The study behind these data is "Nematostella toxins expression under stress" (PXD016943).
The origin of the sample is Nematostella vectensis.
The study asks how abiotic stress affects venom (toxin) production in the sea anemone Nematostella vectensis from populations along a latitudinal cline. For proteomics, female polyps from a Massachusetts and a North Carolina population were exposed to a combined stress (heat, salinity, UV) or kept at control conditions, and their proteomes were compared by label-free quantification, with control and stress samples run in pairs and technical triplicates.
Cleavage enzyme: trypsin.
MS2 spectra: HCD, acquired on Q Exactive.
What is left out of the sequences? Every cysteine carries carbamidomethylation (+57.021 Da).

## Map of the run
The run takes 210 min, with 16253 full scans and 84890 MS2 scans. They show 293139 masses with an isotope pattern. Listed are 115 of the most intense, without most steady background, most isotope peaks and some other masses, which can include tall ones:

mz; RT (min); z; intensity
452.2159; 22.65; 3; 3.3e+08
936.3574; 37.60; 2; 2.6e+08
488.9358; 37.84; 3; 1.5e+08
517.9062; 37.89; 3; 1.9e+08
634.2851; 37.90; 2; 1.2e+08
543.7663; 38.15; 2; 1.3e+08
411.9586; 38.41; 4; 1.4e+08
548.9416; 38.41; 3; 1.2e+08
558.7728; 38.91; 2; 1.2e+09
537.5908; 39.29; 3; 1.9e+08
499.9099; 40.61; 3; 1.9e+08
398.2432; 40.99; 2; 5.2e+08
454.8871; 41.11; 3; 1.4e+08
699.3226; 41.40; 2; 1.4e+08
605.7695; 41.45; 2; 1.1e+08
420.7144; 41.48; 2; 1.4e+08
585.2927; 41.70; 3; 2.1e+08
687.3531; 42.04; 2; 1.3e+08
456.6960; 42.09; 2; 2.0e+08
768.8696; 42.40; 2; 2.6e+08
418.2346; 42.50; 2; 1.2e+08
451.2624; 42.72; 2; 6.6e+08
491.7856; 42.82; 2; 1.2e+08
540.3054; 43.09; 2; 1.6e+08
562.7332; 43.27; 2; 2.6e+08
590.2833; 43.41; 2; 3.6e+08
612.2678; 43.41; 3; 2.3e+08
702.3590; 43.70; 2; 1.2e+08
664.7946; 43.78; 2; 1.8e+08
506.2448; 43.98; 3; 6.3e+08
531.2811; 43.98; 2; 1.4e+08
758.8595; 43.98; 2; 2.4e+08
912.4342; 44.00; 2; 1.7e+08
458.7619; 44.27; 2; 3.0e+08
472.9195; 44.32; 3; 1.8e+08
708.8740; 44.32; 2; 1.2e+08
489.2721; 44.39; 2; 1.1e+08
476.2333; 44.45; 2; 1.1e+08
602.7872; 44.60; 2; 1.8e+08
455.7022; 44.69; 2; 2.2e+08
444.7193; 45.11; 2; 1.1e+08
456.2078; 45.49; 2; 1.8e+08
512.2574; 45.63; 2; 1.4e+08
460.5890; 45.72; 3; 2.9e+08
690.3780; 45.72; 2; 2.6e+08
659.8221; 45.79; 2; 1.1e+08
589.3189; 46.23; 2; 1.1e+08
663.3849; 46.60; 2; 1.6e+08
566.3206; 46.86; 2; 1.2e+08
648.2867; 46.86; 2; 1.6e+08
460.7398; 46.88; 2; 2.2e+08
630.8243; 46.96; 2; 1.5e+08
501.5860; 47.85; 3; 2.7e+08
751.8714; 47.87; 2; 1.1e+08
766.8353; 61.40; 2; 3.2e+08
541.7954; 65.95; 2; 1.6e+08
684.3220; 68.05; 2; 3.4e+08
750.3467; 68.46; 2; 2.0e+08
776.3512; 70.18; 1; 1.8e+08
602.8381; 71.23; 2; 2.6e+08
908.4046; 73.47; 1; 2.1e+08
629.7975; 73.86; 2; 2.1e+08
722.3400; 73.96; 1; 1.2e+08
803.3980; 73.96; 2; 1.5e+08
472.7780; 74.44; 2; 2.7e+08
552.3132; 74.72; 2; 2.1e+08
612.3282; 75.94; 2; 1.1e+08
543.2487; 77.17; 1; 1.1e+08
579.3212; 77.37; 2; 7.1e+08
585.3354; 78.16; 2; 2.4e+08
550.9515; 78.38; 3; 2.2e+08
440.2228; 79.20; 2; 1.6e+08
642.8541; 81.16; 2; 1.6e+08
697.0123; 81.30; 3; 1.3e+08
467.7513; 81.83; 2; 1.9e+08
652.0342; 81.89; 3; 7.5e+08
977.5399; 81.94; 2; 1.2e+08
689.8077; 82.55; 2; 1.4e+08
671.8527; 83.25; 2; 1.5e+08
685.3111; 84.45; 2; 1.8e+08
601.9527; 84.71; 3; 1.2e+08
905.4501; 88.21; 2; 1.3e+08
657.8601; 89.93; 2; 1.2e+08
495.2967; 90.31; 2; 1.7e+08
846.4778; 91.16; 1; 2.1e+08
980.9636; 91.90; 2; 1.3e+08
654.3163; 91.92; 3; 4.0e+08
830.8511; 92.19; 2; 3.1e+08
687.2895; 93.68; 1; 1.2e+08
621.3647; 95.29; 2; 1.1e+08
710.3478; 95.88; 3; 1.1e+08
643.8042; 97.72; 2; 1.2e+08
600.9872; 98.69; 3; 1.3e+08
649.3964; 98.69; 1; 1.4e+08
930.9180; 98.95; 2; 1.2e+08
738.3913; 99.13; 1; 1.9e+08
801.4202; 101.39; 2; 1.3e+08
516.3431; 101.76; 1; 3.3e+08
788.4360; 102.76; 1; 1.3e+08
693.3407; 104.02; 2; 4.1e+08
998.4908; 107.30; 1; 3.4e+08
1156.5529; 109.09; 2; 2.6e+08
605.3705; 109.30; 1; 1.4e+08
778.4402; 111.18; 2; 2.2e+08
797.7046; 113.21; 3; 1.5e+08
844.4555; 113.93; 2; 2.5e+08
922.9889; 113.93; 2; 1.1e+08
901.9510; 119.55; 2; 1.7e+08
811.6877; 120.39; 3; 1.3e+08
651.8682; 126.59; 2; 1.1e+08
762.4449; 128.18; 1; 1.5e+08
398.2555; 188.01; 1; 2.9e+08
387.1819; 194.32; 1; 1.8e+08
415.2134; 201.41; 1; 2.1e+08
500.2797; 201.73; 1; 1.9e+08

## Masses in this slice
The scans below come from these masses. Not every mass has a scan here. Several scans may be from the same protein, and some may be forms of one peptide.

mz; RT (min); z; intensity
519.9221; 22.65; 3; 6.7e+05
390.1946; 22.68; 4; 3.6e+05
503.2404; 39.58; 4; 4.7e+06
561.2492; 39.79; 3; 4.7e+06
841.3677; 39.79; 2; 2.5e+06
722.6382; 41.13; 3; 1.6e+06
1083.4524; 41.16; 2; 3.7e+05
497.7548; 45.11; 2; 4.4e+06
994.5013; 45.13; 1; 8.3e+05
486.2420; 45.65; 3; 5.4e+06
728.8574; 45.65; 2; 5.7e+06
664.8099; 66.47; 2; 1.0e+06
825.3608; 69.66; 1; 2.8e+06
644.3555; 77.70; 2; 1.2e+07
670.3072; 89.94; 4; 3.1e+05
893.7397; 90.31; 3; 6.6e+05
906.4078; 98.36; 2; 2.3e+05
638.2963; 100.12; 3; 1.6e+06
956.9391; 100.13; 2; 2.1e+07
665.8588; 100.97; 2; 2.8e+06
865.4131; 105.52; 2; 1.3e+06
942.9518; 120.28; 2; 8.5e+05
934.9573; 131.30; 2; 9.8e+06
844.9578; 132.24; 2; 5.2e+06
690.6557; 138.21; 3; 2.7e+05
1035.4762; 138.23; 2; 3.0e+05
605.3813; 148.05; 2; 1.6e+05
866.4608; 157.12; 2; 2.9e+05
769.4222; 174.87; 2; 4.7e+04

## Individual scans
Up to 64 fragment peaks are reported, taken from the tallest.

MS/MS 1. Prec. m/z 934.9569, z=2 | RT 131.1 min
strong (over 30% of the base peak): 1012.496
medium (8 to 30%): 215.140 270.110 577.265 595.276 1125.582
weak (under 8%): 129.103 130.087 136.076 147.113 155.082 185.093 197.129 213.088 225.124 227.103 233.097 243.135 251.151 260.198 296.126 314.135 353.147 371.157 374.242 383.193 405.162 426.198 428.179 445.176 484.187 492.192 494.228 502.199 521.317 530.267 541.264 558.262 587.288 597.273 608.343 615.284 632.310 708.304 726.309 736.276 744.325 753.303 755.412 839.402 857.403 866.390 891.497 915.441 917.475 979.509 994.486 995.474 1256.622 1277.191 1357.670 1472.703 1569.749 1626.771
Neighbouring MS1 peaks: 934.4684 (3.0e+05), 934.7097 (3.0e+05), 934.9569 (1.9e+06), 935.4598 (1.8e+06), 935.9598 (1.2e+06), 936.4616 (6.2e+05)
Peak labels:
- 147.113: y1 +K
- 260.198: y2 +L
- 374.242: y3 +N
- 608.343: y5 +SF
- 755.412: y6 +F
- 915.441: y7 +C
- 1012.496: y8 +P
- 1125.582: y9 +I
- 1256.622: y10 +M
- 1357.670: y11 +T
- 1472.703: y12 +D
- 1569.749: y13 +P
- 1626.771: y14 +G
- 243.135: b2 +EI
- 744.325: b7
- 857.403: b8 +I
- 129.103: y1-18
- 130.087: y1-17
- 994.486: y8-18
- 995.474: y8-17
- 225.124: b2-18
- 494.228: b5-18
- 595.276: b6-18
- 726.309: b7-18
- 839.402: b8-18
- 215.140: a2
- 155.082: GP internal
- 185.093: PD-28 internal
- 213.088: PD internal
- 233.097: TM internal
- 270.110: GPD internal
- 296.126: PDT-18 internal
- 314.135: PDT internal
- 371.157: GPDT internal
- 383.193: IGPD internal
- 405.162: PCF internal
- 445.176: PDTM internal
- 492.192: PCFS internal
- 558.262: PDTMI internal
- 753.303: PCFSFN internal
Ranking:
  EIGPDTMIPCFSFNLK [high]

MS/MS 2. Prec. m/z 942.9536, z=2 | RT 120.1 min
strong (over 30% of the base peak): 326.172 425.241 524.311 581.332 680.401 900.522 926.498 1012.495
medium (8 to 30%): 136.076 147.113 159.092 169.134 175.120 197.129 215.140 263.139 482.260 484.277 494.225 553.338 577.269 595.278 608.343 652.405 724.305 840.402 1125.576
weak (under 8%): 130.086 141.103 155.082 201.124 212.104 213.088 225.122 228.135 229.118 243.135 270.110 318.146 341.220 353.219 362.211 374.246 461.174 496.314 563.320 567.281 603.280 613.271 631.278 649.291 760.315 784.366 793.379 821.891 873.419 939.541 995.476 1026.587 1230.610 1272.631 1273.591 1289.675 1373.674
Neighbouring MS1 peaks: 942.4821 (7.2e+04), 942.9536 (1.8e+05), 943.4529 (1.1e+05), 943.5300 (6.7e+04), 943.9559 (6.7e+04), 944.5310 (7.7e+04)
Relative to scan 1, the neutral mass is about 15.99 Da heavier. The peaks in common include that scan's b2, y1, y3, y5, y8 and y9. Shifted by that mass: that scan's b7 to 760.315, y10 to 1272.631, y11 to 1373.674.
Peak labels:
- 147.113: y1 +K
- 374.246: y3 +NL
- 608.343: y5 +SF
- 1012.495: y8 +PCF
- 1125.576: y9 +I
- 1272.631: y10 +M[Oxidation]
- 1373.674: y11 +T
- 793.379: y13^2+ +PD
- 821.891: y14^2+ +G
- 243.135: b2 +EI
- 613.271: b6
- 760.315: b7 +M[Oxidation]
- 873.419: b8 +I
- 130.086: y1-17
- 995.476: y8-17
- 784.366: y13-18^2+
- 225.122: b2-18
- 494.225: b5-18
- 595.278: b6-18
- 215.140: a2
- 270.110: GPD internal
- 461.174: PDTM[Oxidation] internal
Ranking:
  EIGPDTM[Oxidation]IPCFSFNLK [high]

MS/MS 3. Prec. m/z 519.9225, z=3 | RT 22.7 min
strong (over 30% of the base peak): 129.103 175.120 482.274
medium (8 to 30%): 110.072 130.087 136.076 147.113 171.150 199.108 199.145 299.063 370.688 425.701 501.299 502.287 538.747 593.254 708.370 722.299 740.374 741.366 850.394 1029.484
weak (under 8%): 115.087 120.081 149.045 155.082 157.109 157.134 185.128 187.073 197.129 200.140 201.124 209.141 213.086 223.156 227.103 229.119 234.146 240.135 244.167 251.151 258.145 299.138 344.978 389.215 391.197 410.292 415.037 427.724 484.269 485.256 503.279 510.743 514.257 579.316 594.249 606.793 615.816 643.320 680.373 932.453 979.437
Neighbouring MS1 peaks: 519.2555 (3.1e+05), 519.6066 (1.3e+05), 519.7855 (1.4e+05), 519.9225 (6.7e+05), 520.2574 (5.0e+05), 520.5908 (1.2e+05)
Peak labels:
- 175.120: y1 +R
- 391.197: y3 +SE
- 593.254: y5 +SD
- 722.299: y6 +E
- 850.394: y7 +K
- 425.701: y7^2+
- 979.437: y8 +E
- 538.747: y9^2+ +P
- 482.274: b4
- 708.370: b6 +PE
- 157.109: y1-18
- 680.373: a6
Ranking:
  RLPDPEKESDSER [fairly high]

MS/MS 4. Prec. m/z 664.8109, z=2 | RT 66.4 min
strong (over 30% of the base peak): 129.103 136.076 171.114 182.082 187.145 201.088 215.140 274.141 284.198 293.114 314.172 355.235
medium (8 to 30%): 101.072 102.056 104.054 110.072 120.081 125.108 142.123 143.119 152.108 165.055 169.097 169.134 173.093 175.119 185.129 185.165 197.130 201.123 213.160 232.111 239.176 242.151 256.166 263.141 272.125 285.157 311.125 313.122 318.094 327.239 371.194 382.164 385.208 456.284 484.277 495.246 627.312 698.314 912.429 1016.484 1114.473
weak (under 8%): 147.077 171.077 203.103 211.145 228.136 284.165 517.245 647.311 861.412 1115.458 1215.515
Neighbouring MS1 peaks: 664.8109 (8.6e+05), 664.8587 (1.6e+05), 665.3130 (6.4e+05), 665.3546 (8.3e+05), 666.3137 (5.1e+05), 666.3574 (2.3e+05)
Peak labels:
- 182.082: y1 +Y
- 313.122: y2 +M
- 698.314: y5 +KEQ
- 912.429: y7 +DV
- 1114.473: y9 +SD
- 1215.515: y10 +T
- 215.140: b2 +LT
- 1016.484: b9
- 197.130: b2-18
- 284.165: b3-18
- 371.194: b7-18^2+
- 187.145: a2
- 318.094: SDD internal
- 517.245: KEQM internal
- 101.072: Imm-Q
- 102.056: Imm-E
- 104.054: Imm-M
- 136.076: Imm-Y
Ranking:
  LTSDDVKEQMY [high]

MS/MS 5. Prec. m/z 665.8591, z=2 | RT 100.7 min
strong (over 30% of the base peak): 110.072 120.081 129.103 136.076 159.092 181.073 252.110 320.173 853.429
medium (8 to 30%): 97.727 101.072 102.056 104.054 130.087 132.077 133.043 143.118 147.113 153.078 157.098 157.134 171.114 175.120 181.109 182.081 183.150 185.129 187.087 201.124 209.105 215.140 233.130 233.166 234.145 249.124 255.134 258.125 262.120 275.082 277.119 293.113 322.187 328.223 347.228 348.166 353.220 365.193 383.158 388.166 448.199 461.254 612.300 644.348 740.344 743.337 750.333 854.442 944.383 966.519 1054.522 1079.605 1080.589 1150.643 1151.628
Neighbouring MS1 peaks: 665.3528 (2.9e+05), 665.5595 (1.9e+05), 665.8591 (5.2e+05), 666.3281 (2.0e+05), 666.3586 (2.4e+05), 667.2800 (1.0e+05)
Peak labels:
- 175.120: y1 +R
- 853.429: y7
- 966.519: y8 +L
- 1079.605: y9 +I
- 1150.643: y10 +A
- 181.073: b1 +[Carbamyl]-H
- 252.110: b2 +A
- 365.193: b3 +I
- 153.078: a1
- 101.072: Imm-Q
- 102.056: Imm-E
- 110.072: Imm-H
Ranking:
  [Carbamyl]-HAILQAVHENR [medium]

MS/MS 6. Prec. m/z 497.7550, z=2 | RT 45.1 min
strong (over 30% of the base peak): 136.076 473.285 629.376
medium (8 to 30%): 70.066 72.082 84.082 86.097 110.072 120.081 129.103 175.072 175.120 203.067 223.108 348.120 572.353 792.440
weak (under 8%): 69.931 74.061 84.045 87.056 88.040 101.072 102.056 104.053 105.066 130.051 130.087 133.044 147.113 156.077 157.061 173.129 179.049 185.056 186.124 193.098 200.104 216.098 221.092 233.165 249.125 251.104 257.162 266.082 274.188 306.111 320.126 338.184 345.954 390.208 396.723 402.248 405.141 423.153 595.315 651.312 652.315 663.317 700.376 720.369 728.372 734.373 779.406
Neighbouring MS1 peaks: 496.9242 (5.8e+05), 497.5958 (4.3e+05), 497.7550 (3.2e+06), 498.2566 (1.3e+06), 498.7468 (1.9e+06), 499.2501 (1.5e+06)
Peak labels:
- 175.120: y1 +R
- 274.188: y2 +V
- 402.248: y3 +Q
- 473.285: y4 +A
- 572.353: y5 +V
- 629.376: y6 +G
- 792.440: y7 +Y
- 396.723: y7^2+
- 203.067: b2 +DS
- 423.153: b4 +YG
- 257.162: y2-17
- 185.056: b2-18
- 348.120: b3-18
- 405.141: b4-18
- 88.040: a1
- 175.072: a2
- 193.098: YG-28 internal
- 200.104: AQ internal
- 221.092: YG internal
- 223.108: SY-28 internal
- 251.104: SY internal
- 72.082: Imm-V
- 84.045: Imm-Q-17
- 101.072: Imm-Q
- 136.076: Imm-Y
Ranking:
  DSYGVAQVR [high]

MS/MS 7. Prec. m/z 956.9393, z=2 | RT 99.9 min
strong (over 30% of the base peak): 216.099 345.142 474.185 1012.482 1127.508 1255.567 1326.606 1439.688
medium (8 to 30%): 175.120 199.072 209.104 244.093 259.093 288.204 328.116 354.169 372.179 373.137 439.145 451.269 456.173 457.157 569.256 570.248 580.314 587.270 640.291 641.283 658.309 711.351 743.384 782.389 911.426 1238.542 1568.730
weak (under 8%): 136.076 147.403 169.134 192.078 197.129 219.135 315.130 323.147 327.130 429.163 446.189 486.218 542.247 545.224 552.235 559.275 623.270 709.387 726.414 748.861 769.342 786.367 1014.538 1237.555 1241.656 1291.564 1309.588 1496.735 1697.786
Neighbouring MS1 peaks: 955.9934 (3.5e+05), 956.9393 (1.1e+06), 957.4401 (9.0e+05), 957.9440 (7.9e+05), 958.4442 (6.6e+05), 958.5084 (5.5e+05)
Peak labels:
- 175.120: y1 +R
- 288.204: y2 +L
- 451.269: y3 +Y
- 580.314: y4 +E
- 711.351: y5 +M
- 782.389: y6 +A
- 911.426: y7 +E
- 1012.482: y8 +T
- 1127.508: y9 +D
- 1255.567: y10 +Q
- 1326.606: y11 +A
- 1439.688: y12 +L
- 1568.730: y13 +E
- 1697.786: y14 +E
- 216.099: b2 +TN
- 345.142: b3 +E
- 474.185: b4 +E
- 587.270: b5 +L
- 658.309: b6 +A
- 786.367: b7 +Q
- 1237.555: y10-18
- 1238.542: y10-17
- 1309.588: y11-17
- 199.072: b2-17
- 327.130: b3-18
- 328.116: b3-17
- 456.173: b4-18
- 457.157: b4-17
- 569.256: b5-18
- 570.248: b5-17
- 640.291: b6-18
- 641.283: b6-17
- 769.342: b7-17
- 446.189: a4
- 559.275: a5
- 244.093: NE internal
- 259.093: EE internal
- 315.130: AQD internal
- 354.169: EEL-18 internal
- 372.179: EEL internal
- 373.137: NEE internal
- 486.218: NEEL internal
- 136.076: Imm-Y
Ranking:
  TNEELAQDTEAMEYLR [high]

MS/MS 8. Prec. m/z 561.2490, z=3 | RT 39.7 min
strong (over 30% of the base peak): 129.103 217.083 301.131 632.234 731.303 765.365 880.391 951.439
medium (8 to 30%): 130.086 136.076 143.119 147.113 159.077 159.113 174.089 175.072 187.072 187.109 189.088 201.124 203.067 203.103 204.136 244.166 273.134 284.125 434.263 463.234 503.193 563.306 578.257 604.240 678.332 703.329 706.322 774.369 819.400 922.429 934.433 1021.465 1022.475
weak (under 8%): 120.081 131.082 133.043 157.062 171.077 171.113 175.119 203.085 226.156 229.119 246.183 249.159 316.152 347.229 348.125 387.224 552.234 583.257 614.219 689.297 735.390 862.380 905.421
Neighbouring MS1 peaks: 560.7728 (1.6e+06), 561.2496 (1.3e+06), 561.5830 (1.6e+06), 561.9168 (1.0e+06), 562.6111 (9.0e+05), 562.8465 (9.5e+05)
Peak labels:
- 147.113: y1 +K
- 246.183: y2 +V
- 347.229: y3 +T
- 434.263: y4 +S
- 563.306: y5 +E
- 678.332: y6 +D
- 765.365: y7 +S
- 880.391: y8 +D
- 951.439: y9 +A
- 301.131: b2 +HY
- 503.193: b4 +SD
- 632.234: b5 +E
- 731.303: b6 +V
- 129.103: y1-18
- 130.086: y1-17
- 862.380: y8-18
- 614.219: b5-18
- 273.134: a2
- 604.240: a5
- 143.119: VA-28 internal
- 159.077: AD-28 internal
- 171.077: ST-18 internal
- 171.113: VA internal
- 175.072: SD-28 internal
- 187.072: AD internal
- 189.088: ST internal
- 201.124: TV internal
- 203.067: SD internal
- 217.083: ES internal
- 229.119: EV internal
- 136.076: Imm-Y
Ranking:
  HYSDEVADSDESTVK [high]
Probably mixed in: VSDLQDGQMK (2+), giving b2 187.109, y4 463.234, y6 706.322, y8 934.433, y9 1021.465

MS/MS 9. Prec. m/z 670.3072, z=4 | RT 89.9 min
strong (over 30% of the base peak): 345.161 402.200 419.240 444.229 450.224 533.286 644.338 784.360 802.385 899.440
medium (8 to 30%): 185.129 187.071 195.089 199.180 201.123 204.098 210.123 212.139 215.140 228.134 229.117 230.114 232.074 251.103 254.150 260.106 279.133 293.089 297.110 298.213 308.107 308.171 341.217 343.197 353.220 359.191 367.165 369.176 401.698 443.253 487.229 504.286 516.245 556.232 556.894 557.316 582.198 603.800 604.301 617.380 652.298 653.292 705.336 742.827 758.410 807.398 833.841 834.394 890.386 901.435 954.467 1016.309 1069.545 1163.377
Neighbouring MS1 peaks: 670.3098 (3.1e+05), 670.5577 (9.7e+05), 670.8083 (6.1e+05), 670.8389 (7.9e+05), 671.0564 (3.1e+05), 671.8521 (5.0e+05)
Peak labels:
- 419.240: y3 +PFR
- 210.123: y3^2+
- 533.286: y4 +N
- 705.336: y6 +GD
- 802.385: y7 +P
- 401.698: y7^2+
- 899.440: y8 +P
- 450.224: y8^2+
- 1069.545: y10 +GL
- 603.800: y11^2+ +H
- 758.410: y14^2+ +PLV
- 308.107: b2 +FC
- 1163.377: b9
- 582.198: b9^2+
- 833.841: b14^2+
- 556.232: b14^3+
- 890.386: b15^2+ +L
- 644.338: y12-18^2+
- 195.089: HG internal
- 232.074: CA internal
- 308.171: HGL internal
- 367.165: PPGD internal
- 617.380: PLVHGL internal
- 604.301: y11^2+ M+1
Ranking:
  FCENHCAEDPLVHGLPPGDNPFR [fairly high]

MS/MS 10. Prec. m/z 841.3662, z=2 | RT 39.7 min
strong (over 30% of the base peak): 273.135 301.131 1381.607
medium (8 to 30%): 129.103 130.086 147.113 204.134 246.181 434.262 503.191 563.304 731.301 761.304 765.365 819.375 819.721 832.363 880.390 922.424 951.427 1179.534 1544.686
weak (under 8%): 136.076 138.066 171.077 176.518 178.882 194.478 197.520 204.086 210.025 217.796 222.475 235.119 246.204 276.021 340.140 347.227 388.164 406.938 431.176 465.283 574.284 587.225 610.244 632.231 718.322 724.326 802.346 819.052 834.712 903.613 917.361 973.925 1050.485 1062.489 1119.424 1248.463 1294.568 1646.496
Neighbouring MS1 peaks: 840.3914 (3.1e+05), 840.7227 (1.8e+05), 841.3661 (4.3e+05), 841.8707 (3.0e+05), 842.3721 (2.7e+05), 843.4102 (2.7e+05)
Same neutral mass as scan 8, at another charge and at about the same time. Shared peaks include scan 8's y1, y2, y3, y4, y5, y7, y8 and y9.
Peak labels:
- 147.113: y1 +K
- 246.181: y2 +V
- 347.227: y3 +T
- 434.262: y4 +S
- 563.304: y5 +E
- 765.365: y7 +SD
- 880.390: y8 +D
- 951.427: y9 +A
- 1050.485: y10 +V
- 1179.534: y11 +E
- 1294.568: y12 +D
- 1381.607: y13 +S
- 1544.686: y14 +Y
- 301.131: b2 +HY
- 388.164: b3 +S
- 503.191: b4 +D
- 632.231: b5 +E
- 731.301: b6 +V
- 802.346: b7 +A
- 917.361: b8 +D
- 1119.424: b10 +SD
- 1248.463: b11 +E
- 129.103: y1-18
- 130.086: y1-17
- 273.135: a2
- 832.363: parent-18^2+
- 431.176: SDEV internal
- 136.076: Imm-Y
Ranking:
  HYSDEVADSDESTVK [high]

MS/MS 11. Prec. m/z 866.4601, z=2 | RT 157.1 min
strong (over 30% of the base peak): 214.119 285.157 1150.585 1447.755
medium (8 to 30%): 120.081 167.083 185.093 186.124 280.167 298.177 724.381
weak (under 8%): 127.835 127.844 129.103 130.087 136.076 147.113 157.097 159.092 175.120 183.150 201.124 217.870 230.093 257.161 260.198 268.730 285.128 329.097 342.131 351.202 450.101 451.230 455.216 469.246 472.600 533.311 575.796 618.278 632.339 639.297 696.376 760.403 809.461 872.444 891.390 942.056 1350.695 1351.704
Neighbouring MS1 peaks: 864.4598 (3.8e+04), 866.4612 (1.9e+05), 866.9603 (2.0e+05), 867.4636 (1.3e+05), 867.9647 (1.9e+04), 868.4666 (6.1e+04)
Peak labels:
- 147.113: y1 +K
- 260.198: y2 +I
- 533.311: y4 +CL
- 696.376: y5 +Y
- 809.461: y6 +L
- 1150.585: y9 +PED
- 575.796: y9^2+
- 632.339: y10^2+ +L
- 1350.695: y11 +S
- 1447.755: y12 +P
- 724.381: y12^2+
- 214.119: b2 +[Carbamyl]-GL
- 285.157: b3 +A
- 469.246: b5 +PS
- 129.103: y1-18
- 130.087: y1-17
- 451.230: b5-18
- 186.124: a2
- 257.161: a3
- 157.097: PS-28 internal
- 167.083: PS-18 internal
- 185.093: PS internal
- 201.124: SL internal
- 280.167: PSL-18 internal
- 298.177: PSL internal
- 342.131: PED internal
- 455.216: LPED internal
- 618.278: PEDLY internal
- 639.297: PSLPED internal
- 136.076: Imm-Y
- 1351.704: y11 M+1
Ranking:
  [Carbamyl]-GLAPSLPEDLYCLIK [fairly high]

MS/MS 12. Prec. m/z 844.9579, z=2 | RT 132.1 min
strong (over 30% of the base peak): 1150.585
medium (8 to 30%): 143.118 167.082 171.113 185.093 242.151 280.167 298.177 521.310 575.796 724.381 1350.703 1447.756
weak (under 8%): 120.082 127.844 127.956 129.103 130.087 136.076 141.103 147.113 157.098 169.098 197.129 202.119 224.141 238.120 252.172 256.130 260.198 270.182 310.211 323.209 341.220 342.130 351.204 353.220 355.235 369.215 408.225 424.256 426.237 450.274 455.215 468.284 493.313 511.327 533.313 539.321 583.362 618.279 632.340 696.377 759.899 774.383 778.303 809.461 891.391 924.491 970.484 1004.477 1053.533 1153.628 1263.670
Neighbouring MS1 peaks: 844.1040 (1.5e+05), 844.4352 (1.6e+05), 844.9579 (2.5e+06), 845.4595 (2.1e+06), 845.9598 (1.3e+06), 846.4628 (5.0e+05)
Relative to scan 11, the neutral mass is about 43.00 Da lighter. Recurring here: that scan's y5, y6, y9, y9^2+, y10^2+, y11, y12 and y12^2+. Moved by the same mass: that scan's b2 to 171.113, b3 to 242.151, b5 to 426.237.
Peak labels:
- 147.113: y1 +K
- 260.198: y2 +I
- 533.313: y4 +CL
- 696.377: y5 +Y
- 809.461: y6 +L
- 924.491: y7 +D
- 1053.533: y8 +E
- 1150.585: y9 +P
- 575.796: y9^2+
- 1263.670: y10 +L
- 632.340: y10^2+
- 1350.703: y11 +S
- 1447.756: y12 +P
- 724.381: y12^2+
- 759.899: y13^2+ +A
- 171.113: b2 +GL
- 242.151: b3 +A
- 426.237: b5 +PS
- 539.321: b6 +L
- 129.103: y1-18
- 130.087: y1-17
- 224.141: b3-18
- 408.225: b5-18
- 521.310: b6-18
- 143.118: a2
- 511.327: a6
- 141.103: AP-28 internal
- 157.098: PS-28 internal
- 167.082: PS-18 internal
- 169.098: AP internal
- 185.093: PS internal
- 238.120: APS-18 internal
- 256.130: APS internal
- 280.167: PSL-18 internal
- 298.177: PSL internal
- 342.130: PED internal
- 369.215: LAPS internal
- 455.215: LPED internal
- 618.279: PEDLY internal
- 136.076: Imm-Y
Ranking:
  GLAPSLPEDLYCLIK [high]

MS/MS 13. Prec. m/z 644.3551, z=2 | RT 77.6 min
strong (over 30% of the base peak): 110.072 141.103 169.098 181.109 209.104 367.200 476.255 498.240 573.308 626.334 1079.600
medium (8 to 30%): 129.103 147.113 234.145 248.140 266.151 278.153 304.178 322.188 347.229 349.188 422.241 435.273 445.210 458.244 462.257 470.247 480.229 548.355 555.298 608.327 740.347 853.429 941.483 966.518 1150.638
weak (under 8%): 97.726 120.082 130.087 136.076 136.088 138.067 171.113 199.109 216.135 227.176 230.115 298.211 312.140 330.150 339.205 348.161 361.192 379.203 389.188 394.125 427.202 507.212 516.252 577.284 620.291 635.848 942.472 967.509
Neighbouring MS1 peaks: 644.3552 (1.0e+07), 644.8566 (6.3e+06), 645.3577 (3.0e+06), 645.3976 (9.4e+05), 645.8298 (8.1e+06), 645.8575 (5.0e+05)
Peak labels:
- 853.429: y7
- 966.518: y8 +L
- 1079.600: y9 +I
- 1150.638: y10 +A
- 209.104: b2 +HA
- 322.188: b3 +I
- 435.273: b4 +L
- 304.178: b3-18
- 181.109: a2
- 298.211: AIL internal
- 110.072: Imm-H
Ranking:
  HAILQAVHENR [fairly high]

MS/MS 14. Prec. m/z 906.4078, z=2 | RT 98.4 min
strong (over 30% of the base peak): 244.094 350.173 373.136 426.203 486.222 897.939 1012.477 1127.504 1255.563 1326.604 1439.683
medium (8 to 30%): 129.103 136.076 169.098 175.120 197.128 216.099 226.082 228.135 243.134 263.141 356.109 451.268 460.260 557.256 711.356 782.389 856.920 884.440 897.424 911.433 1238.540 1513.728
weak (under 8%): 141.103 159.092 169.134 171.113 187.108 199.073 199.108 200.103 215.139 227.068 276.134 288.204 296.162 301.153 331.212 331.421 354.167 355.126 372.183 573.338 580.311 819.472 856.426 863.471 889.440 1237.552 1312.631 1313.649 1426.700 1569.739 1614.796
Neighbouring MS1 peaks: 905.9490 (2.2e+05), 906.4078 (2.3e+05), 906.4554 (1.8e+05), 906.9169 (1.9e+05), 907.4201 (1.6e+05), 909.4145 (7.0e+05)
Relative to scan 7, this peptide measures about 101.06 Da lighter. Shared peaks include scan 7's y5, y6, y7, y8, y9, y10, y11 and y12. Moved by the same mass: that scan's b6 to 557.256 (b5 here).
Peak labels:
- 175.120: y1 +R
- 288.204: y2 +L
- 451.268: y3 +Y
- 580.311: y4 +E
- 711.356: y5 +M
- 782.389: y6 +A
- 911.433: y7 +E
- 1012.477: y8 +T
- 1127.504: y9 +D
- 1255.563: y10 +Q
- 1326.604: y11 +A
- 1439.683: y12 +L
- 244.094: b2 +NE
- 373.136: b3 +E
- 486.222: b4 +L
- 557.256: b5 +A
- 1237.552: y10-18
- 1238.540: y10-17
- 226.082: b2-18
- 227.068: b2-17
- 355.126: b3-18
- 356.109: b3-17
- 216.099: a2
- 200.103: AQ internal
- 215.139: EL-28 internal
- 243.134: EL internal
- 136.076: Imm-Y
Ranking:
  NEELAQDTEAMEYLR [fairly high]

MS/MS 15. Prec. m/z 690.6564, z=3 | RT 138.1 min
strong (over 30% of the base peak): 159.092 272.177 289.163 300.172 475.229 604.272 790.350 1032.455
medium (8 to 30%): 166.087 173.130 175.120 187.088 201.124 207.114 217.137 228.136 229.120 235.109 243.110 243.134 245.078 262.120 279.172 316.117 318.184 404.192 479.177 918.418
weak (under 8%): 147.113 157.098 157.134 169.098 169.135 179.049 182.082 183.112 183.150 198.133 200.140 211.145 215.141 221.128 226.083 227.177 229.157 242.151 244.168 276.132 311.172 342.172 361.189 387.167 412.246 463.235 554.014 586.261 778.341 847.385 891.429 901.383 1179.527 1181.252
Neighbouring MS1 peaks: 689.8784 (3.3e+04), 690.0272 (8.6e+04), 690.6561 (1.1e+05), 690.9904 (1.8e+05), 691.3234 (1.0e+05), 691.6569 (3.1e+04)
Peak labels:
- 175.120: y1 +R
- 289.163: y2 +N
- 404.192: y3 +D
- 475.229: y4 +A
- 604.272: y5 +E
- 790.350: y6 +W
- 918.418: y7 +Q
- 1032.455: y8 +N
- 1179.527: y9 +F
- 300.172: b2 +LW
- 463.235: b3 +Y
- 778.341: b6 +AED
- 891.429: b7 +L
- 387.167: y3-17
- 586.261: y5-18
- 901.383: y7-17
- 272.177: a2
- 201.124: DL-28 internal
- 207.114: YA-28 internal
- 229.120: DL internal
- 235.109: YA internal
- 243.110: NQ internal
- 245.078: ED internal
- 262.120: FN internal
- 316.117: AED internal
- 479.177: YAED internal
- 159.092: Imm-W
Ranking:
  LWYAEDLFNQWEADNR [high]

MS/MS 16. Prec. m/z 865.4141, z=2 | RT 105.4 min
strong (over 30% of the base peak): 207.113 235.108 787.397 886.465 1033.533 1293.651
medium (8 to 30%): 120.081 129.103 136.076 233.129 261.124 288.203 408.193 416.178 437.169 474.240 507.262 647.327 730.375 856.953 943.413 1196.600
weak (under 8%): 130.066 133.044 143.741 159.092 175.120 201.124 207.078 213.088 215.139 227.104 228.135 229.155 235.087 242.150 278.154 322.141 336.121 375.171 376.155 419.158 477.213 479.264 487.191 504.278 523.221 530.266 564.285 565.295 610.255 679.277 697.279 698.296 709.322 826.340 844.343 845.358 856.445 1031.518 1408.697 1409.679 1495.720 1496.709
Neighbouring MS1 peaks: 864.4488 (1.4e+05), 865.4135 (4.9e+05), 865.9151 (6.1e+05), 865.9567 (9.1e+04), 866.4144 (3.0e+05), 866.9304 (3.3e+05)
Peak labels:
- 175.120: y1 +R
- 288.203: y2 +L
- 504.278: y4 +SE
- 730.375: y6 +PE
- 787.397: y7 +G
- 886.465: y8 +V
- 1033.533: y9 +F
- 1196.600: y10 +Y
- 1293.651: y11 +P
- 647.327: y11^2+
- 1495.720: y13 +SD
- 235.108: b2 +SF
- 322.141: b3 +S
- 437.169: b4 +D
- 697.279: b6 +PY
- 943.413: b8 +FV
- 419.158: b4-18
- 679.277: b6-18
- 826.340: b7-18
- 207.113: a2
- 213.088: DP internal
- 227.104: PE internal
- 233.129: PY-28 internal
- 261.124: PY internal
- 408.193: PYF internal
- 507.262: PYFV internal
- 523.221: DPYF internal
- 564.285: PYFVG internal
- 120.081: Imm-F
- 136.076: Imm-Y
Ranking:
  SFSDPYFVGPESELR [high]

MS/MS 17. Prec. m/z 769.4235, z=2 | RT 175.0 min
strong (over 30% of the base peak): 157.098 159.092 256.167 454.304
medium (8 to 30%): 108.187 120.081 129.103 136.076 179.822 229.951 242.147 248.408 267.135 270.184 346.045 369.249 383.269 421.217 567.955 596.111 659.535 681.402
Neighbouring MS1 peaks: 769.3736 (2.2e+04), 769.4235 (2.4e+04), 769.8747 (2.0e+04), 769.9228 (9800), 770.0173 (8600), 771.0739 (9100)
Peak labels: no ion series assigned
Ranking: unidentified

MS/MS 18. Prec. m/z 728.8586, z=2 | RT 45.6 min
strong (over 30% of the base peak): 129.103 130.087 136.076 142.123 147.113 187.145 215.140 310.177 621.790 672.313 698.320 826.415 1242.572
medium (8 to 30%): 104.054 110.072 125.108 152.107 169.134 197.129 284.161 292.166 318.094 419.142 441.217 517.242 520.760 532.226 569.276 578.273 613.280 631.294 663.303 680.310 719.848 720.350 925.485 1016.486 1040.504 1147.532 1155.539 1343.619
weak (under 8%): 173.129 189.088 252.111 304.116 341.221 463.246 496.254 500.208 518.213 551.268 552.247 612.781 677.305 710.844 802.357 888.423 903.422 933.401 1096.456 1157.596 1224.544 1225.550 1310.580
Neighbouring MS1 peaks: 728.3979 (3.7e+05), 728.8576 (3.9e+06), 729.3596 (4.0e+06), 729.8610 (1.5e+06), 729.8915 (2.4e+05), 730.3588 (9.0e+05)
Against scan 4, this peptide measures about 128.10 Da heavier. The peaks in common include scan 4's b2 and b9. Moved by the same mass: scan 4's y1 to 310.177 (y2 here), y2 to 441.217 (y3 here), y5 to 826.415 (y6 here), y7 to 1040.504 (y8 here), y9 to 1242.572 (y10 here).
Peak labels:
- 147.113: y1 +K
- 310.177: y2 +Y
- 441.217: y3 +M
- 569.276: y4 +Q
- 698.320: y5 +E
- 826.415: y6 +K
- 925.485: y7 +V
- 463.246: y7^2+
- 1040.504: y8 +D
- 520.760: y8^2+
- 1155.539: y9 +D
- 578.273: y9^2+
- 1242.572: y10 +S
- 621.790: y10^2+
- 1343.619: y11 +T
- 672.313: y11^2+
- 215.140: b2 +LT
- 532.226: b5 +SDD
- 631.294: b6 +V
- 1016.486: b9 +KEQ
- 1147.532: b10 +M
- 129.103: y1-18
- 130.087: y1-17
- 292.166: y2-18
- 551.268: y4-18
- 552.247: y4-17
- 680.310: y5-18
- 1225.550: y10-17
- 612.781: y10-18^2+
- 663.303: y11-18^2+
- 197.129: b2-18
- 284.161: b3-18
- 613.280: b6-18
- 187.145: a2
- 719.848: parent-18^2+
- 189.088: TS internal
- 304.116: TSD internal
- 318.094: SDD internal
- 419.142: TSDD internal
- 517.242: KEQM internal
- 104.054: Imm-M
- 136.076: Imm-Y
- 720.350: parent-18^2+ M+1
Ranking:
  LTSDDVKEQMYK [high]

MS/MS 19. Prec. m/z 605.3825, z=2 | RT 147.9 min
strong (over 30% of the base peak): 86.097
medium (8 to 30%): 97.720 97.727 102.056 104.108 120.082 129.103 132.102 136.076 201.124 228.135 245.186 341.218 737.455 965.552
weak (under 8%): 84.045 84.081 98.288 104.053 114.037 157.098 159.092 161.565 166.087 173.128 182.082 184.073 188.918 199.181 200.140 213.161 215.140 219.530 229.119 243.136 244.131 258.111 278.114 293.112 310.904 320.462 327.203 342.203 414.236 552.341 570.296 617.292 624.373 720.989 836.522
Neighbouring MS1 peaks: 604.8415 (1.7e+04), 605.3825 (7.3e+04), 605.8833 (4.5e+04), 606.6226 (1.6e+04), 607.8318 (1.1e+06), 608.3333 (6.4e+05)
Peak labels:
- 132.102: y1 +L
- 245.186: y2 +L
- 244.131: b2 +DK
- 414.236: b4 +GL
- 624.373: b6 +PI
- 737.455: b7 +L
- 836.522: b8 +V
- 342.203: LVE internal
- 552.341: PILVE internal
- 84.045: Imm-E-18
- 84.081: Imm-K-17
- 86.097: Imm-L/I
- 102.056: Imm-E
Ranking:
  DKGLPILVELL [high]

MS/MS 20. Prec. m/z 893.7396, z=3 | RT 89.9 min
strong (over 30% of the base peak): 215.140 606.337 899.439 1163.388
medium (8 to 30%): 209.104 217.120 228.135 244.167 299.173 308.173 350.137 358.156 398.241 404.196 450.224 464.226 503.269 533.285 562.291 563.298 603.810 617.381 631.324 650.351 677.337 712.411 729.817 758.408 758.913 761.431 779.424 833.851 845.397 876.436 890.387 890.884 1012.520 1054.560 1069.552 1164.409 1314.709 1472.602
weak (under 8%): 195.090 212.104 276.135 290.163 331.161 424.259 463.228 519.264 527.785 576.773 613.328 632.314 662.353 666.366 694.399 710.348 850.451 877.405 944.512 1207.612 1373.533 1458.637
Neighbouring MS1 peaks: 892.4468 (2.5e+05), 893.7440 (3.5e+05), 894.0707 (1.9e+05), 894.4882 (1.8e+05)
Peak labels:
- 533.285: y4
- 899.439: y8
- 450.224: y8^2+
- 1012.520: y9 +L
- 1069.552: y10 +G
- 603.810: y11^2+ +H
- 758.408: y14^2+ +PLV
- 1163.388: b9
- 1373.533: b11 +PL
- 1472.602: b12 +V
- 833.851: b14^2+ +HG
- 890.387: b15^2+ +L
- 308.173: HGL internal
- 617.381: PLVHGL internal
- 758.913: y14^2+ M+1
- 890.884: b15^2+ M+1
Ranking:
  FCENHCAEDPLVHGLPPGDNPFR via the M+1 peak [fairly high]

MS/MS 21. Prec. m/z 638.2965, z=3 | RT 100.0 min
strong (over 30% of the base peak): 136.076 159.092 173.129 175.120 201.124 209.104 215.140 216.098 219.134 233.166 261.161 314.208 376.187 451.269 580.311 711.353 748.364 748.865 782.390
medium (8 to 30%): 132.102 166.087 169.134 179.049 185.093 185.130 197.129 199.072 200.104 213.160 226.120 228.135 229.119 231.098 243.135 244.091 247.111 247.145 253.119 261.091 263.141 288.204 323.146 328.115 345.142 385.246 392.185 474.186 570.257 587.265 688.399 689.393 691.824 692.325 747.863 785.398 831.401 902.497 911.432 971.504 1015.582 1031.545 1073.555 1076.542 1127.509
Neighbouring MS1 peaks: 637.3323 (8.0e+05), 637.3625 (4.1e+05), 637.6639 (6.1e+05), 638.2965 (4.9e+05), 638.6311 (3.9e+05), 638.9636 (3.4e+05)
The same neutral mass as scan 7, at another charge and at about the same time. The peaks in common include that scan's y1, y2, y3, y4, y5, y6, y7 and y9.
Peak labels:
- 175.120: y1 +R
- 288.204: y2 +L
- 451.269: y3 +Y
- 580.311: y4 +E
- 711.353: y5 +M
- 782.390: y6 +A
- 911.432: y7 +E
- 1127.509: y9 +DT
- 216.098: b2 +TN
- 345.142: b3 +E
- 474.186: b4 +E
- 587.265: b5 +L
- 199.072: b2-17
- 328.115: b3-17
- 136.076: Imm-Y
Ranking:
  TNEELAQDTEAMEYLR [high]

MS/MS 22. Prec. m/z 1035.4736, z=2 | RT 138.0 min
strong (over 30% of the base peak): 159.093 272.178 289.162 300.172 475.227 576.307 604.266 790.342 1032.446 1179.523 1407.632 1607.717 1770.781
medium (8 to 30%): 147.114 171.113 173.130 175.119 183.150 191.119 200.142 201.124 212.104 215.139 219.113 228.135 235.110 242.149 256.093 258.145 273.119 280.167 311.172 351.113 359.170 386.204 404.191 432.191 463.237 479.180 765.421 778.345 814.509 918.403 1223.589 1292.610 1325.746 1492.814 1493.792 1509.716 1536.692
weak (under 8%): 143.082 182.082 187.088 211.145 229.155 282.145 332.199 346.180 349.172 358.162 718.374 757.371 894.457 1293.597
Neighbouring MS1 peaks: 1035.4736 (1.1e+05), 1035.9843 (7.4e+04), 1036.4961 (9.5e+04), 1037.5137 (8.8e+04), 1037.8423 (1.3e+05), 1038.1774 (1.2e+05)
The same neutral mass as scan 15, in a different charge state and at about the same time. Recurring here: scan 15's y2, y3, y4, y5, y6, y7, y8 and y9.
Peak labels:
- 175.119: y1 +R
- 289.162: y2 +N
- 404.191: y3 +D
- 475.227: y4 +A
- 604.266: y5 +E
- 790.342: y6 +W
- 918.403: y7 +Q
- 1032.446: y8 +N
- 1179.523: y9 +F
- 1292.610: y10 +L
- 1407.632: y11 +D
- 1536.692: y12 +E
- 1607.717: y13 +A
- 1770.781: y14 +Y
- 300.172: b2 +LW
- 463.237: b3 +Y
- 778.345: b6 +AED
- 272.178: a2
- 235.110: YA internal
- 358.162: EDL internal
- 479.180: YAED internal
- 159.093: Imm-W
Ranking:
  LWYAEDLFNQWEADNR [fairly high]

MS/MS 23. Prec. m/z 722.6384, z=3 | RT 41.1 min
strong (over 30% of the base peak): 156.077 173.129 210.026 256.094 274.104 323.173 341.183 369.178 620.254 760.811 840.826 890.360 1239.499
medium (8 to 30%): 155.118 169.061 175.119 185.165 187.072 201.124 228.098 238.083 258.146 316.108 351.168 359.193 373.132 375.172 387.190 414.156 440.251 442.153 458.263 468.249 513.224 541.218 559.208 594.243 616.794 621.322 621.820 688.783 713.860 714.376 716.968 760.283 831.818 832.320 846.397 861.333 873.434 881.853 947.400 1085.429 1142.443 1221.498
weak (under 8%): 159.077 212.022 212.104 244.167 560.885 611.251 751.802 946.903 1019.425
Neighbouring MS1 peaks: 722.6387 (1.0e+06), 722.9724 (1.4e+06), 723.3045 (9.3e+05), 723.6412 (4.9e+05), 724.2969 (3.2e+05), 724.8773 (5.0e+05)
Peak labels:
- 156.077: y1 +H
- 316.108: y2 +C
- 373.132: y3 +G
- 559.208: y4 +W
- 760.283: y6 +SN
- 861.333: y7 +T
- 1085.429: y9 +SH
- 1142.443: y10 +G
- 1239.499: y11 +P
- 620.254: y11^2+
- 688.783: y12^2+ +H
- 760.811: y14^2+ +GS
- 840.826: y15^2+ +C
- 890.360: y16^2+ +V
- 946.903: y17^2+ +I
- 187.072: b2 +EG
- 274.104: b3 +S
- 387.190: b4 +I
- 1221.498: y11-18
- 611.251: y11-18^2+
- 751.802: y14-18^2+
- 831.818: y15-18^2+
- 832.320: y15-17^2+
- 881.853: y16-17^2+
- 169.061: b2-18
- 256.094: b3-18
- 369.178: b4-18
- 468.249: b5-18
- 159.077: a2
- 359.193: a4
- 173.129: SI-28 internal
- 201.124: SI internal
- 258.146: GSI internal
- 442.153: CGSH internal
- 947.400: y17^2+ M+1
Ranking:
  EGSIVCGSHPGSHTSNWGCH [high]

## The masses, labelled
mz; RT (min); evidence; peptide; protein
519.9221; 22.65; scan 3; RLPDPEKESDSER; Uncharacterized protein (A7S9K2)
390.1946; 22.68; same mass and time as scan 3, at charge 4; RLPDPEKESDSER; Uncharacterized protein (A7S9K2)
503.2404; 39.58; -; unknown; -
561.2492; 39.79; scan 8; HYSDEVADSDESTVK; Proteasome subunit alpha type (A7RMQ8)
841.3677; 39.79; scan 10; HYSDEVADSDESTVK; Proteasome subunit alpha type (A7RMQ8)
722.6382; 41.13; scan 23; EGSIVCGSHPGSHTSNWGCH; Uncharacterized protein (A7SKF1)
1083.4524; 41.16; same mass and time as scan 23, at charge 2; EGSIVCGSHPGSHTSNWGCH; Uncharacterized protein (A7SKF1)
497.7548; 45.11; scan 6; DSYGVAQVR; Small ribosomal subunit protein uS15 (A7SQP1)
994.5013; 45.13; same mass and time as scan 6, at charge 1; DSYGVAQVR; Small ribosomal subunit protein uS15 (A7SQP1)
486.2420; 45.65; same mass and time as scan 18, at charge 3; LTSDDVKEQMYK; Small ribosomal subunit protein uS15 (A7SQP1)
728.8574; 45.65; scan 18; LTSDDVKEQMYK; Small ribosomal subunit protein uS15 (A7SQP1)
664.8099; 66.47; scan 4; LTSDDVKEQMY; Small ribosomal subunit protein uS15 (A7SQP1)
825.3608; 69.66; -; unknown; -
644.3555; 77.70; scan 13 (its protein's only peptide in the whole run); HAILQAVHENR; RNA helicase (A7SKC5) (rests on one peptide)
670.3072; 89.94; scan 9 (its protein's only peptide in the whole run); FCENHCAEDPLVHGLPPGDNPFR; Guanine nucleotide-binding protein subunit gamma (A7SI97) (rests on one peptide)
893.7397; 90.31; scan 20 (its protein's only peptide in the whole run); FCENHCAEDPLVHGLPPGDNPFR via the M+1 peak; Guanine nucleotide-binding protein subunit gamma (A7SI97) (rests on one peptide)
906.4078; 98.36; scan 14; NEELAQDTEAMEYLR; Uncharacterized protein (A7S7J2)
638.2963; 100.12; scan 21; TNEELAQDTEAMEYLR; Uncharacterized protein (A7S7J2)
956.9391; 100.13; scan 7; TNEELAQDTEAMEYLR; Uncharacterized protein (A7S7J2)
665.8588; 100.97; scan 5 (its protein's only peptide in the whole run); [Carbamyl]-HAILQAVHENR (uncertain); RNA helicase (A7SKC5), if the peptide is right (rests on one peptide)
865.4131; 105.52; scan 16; SFSDPYFVGPESELR; Uncharacterized protein (A7SKF1)
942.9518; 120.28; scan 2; EIGPDTM[Oxidation]IPCFSFNLK; Uncharacterized protein (A7S7J2)
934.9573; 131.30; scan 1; EIGPDTMIPCFSFNLK; Uncharacterized protein (A7S7J2)
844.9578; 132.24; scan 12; GLAPSLPEDLYCLIK; Small ribosomal subunit protein uS15 (A7SQP1)
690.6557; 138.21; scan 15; LWYAEDLFNQWEADNR; Uncharacterized protein (A7SKF1)
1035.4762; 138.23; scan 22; LWYAEDLFNQWEADNR; Uncharacterized protein (A7SKF1)
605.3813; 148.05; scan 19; DKGLPILVELL; Uncharacterized protein (A7S9K2)
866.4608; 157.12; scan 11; [Carbamyl]-GLAPSLPEDLYCLIK; Small ribosomal subunit protein uS15 (A7SQP1)
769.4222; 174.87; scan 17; unknown; -

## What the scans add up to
- Scans 1, 2, 7, 14 and 21: 3 peptides of Uncharacterized protein (NEMVEDRAFT_v1g70038, A7S7J2). These scans cover residues 554-585 of its 586 residues.
- Scans 3 and 19: 2 peptides of Uncharacterized protein (NEMVEDRAFT_v1g50978, A7S9K2). These scans cover residues 342-352 and 391-403 of its 480 residues.
- Scans 4, 6, 11, 12 and 18: 4 peptides of Small ribosomal subunit protein uS15 (NEMVEDRAFT_v1g235818, A7SQP1). These scans cover residues 28-39, 56-64 and 79-93 of its 151 residues.
- Scans 15, 16, 22 and 23: 3 peptides of Uncharacterized protein (NEMVEDRAFT_v1g245862, A7SKF1). These scans cover residues 62-81 and 137-167 of its 179 residues.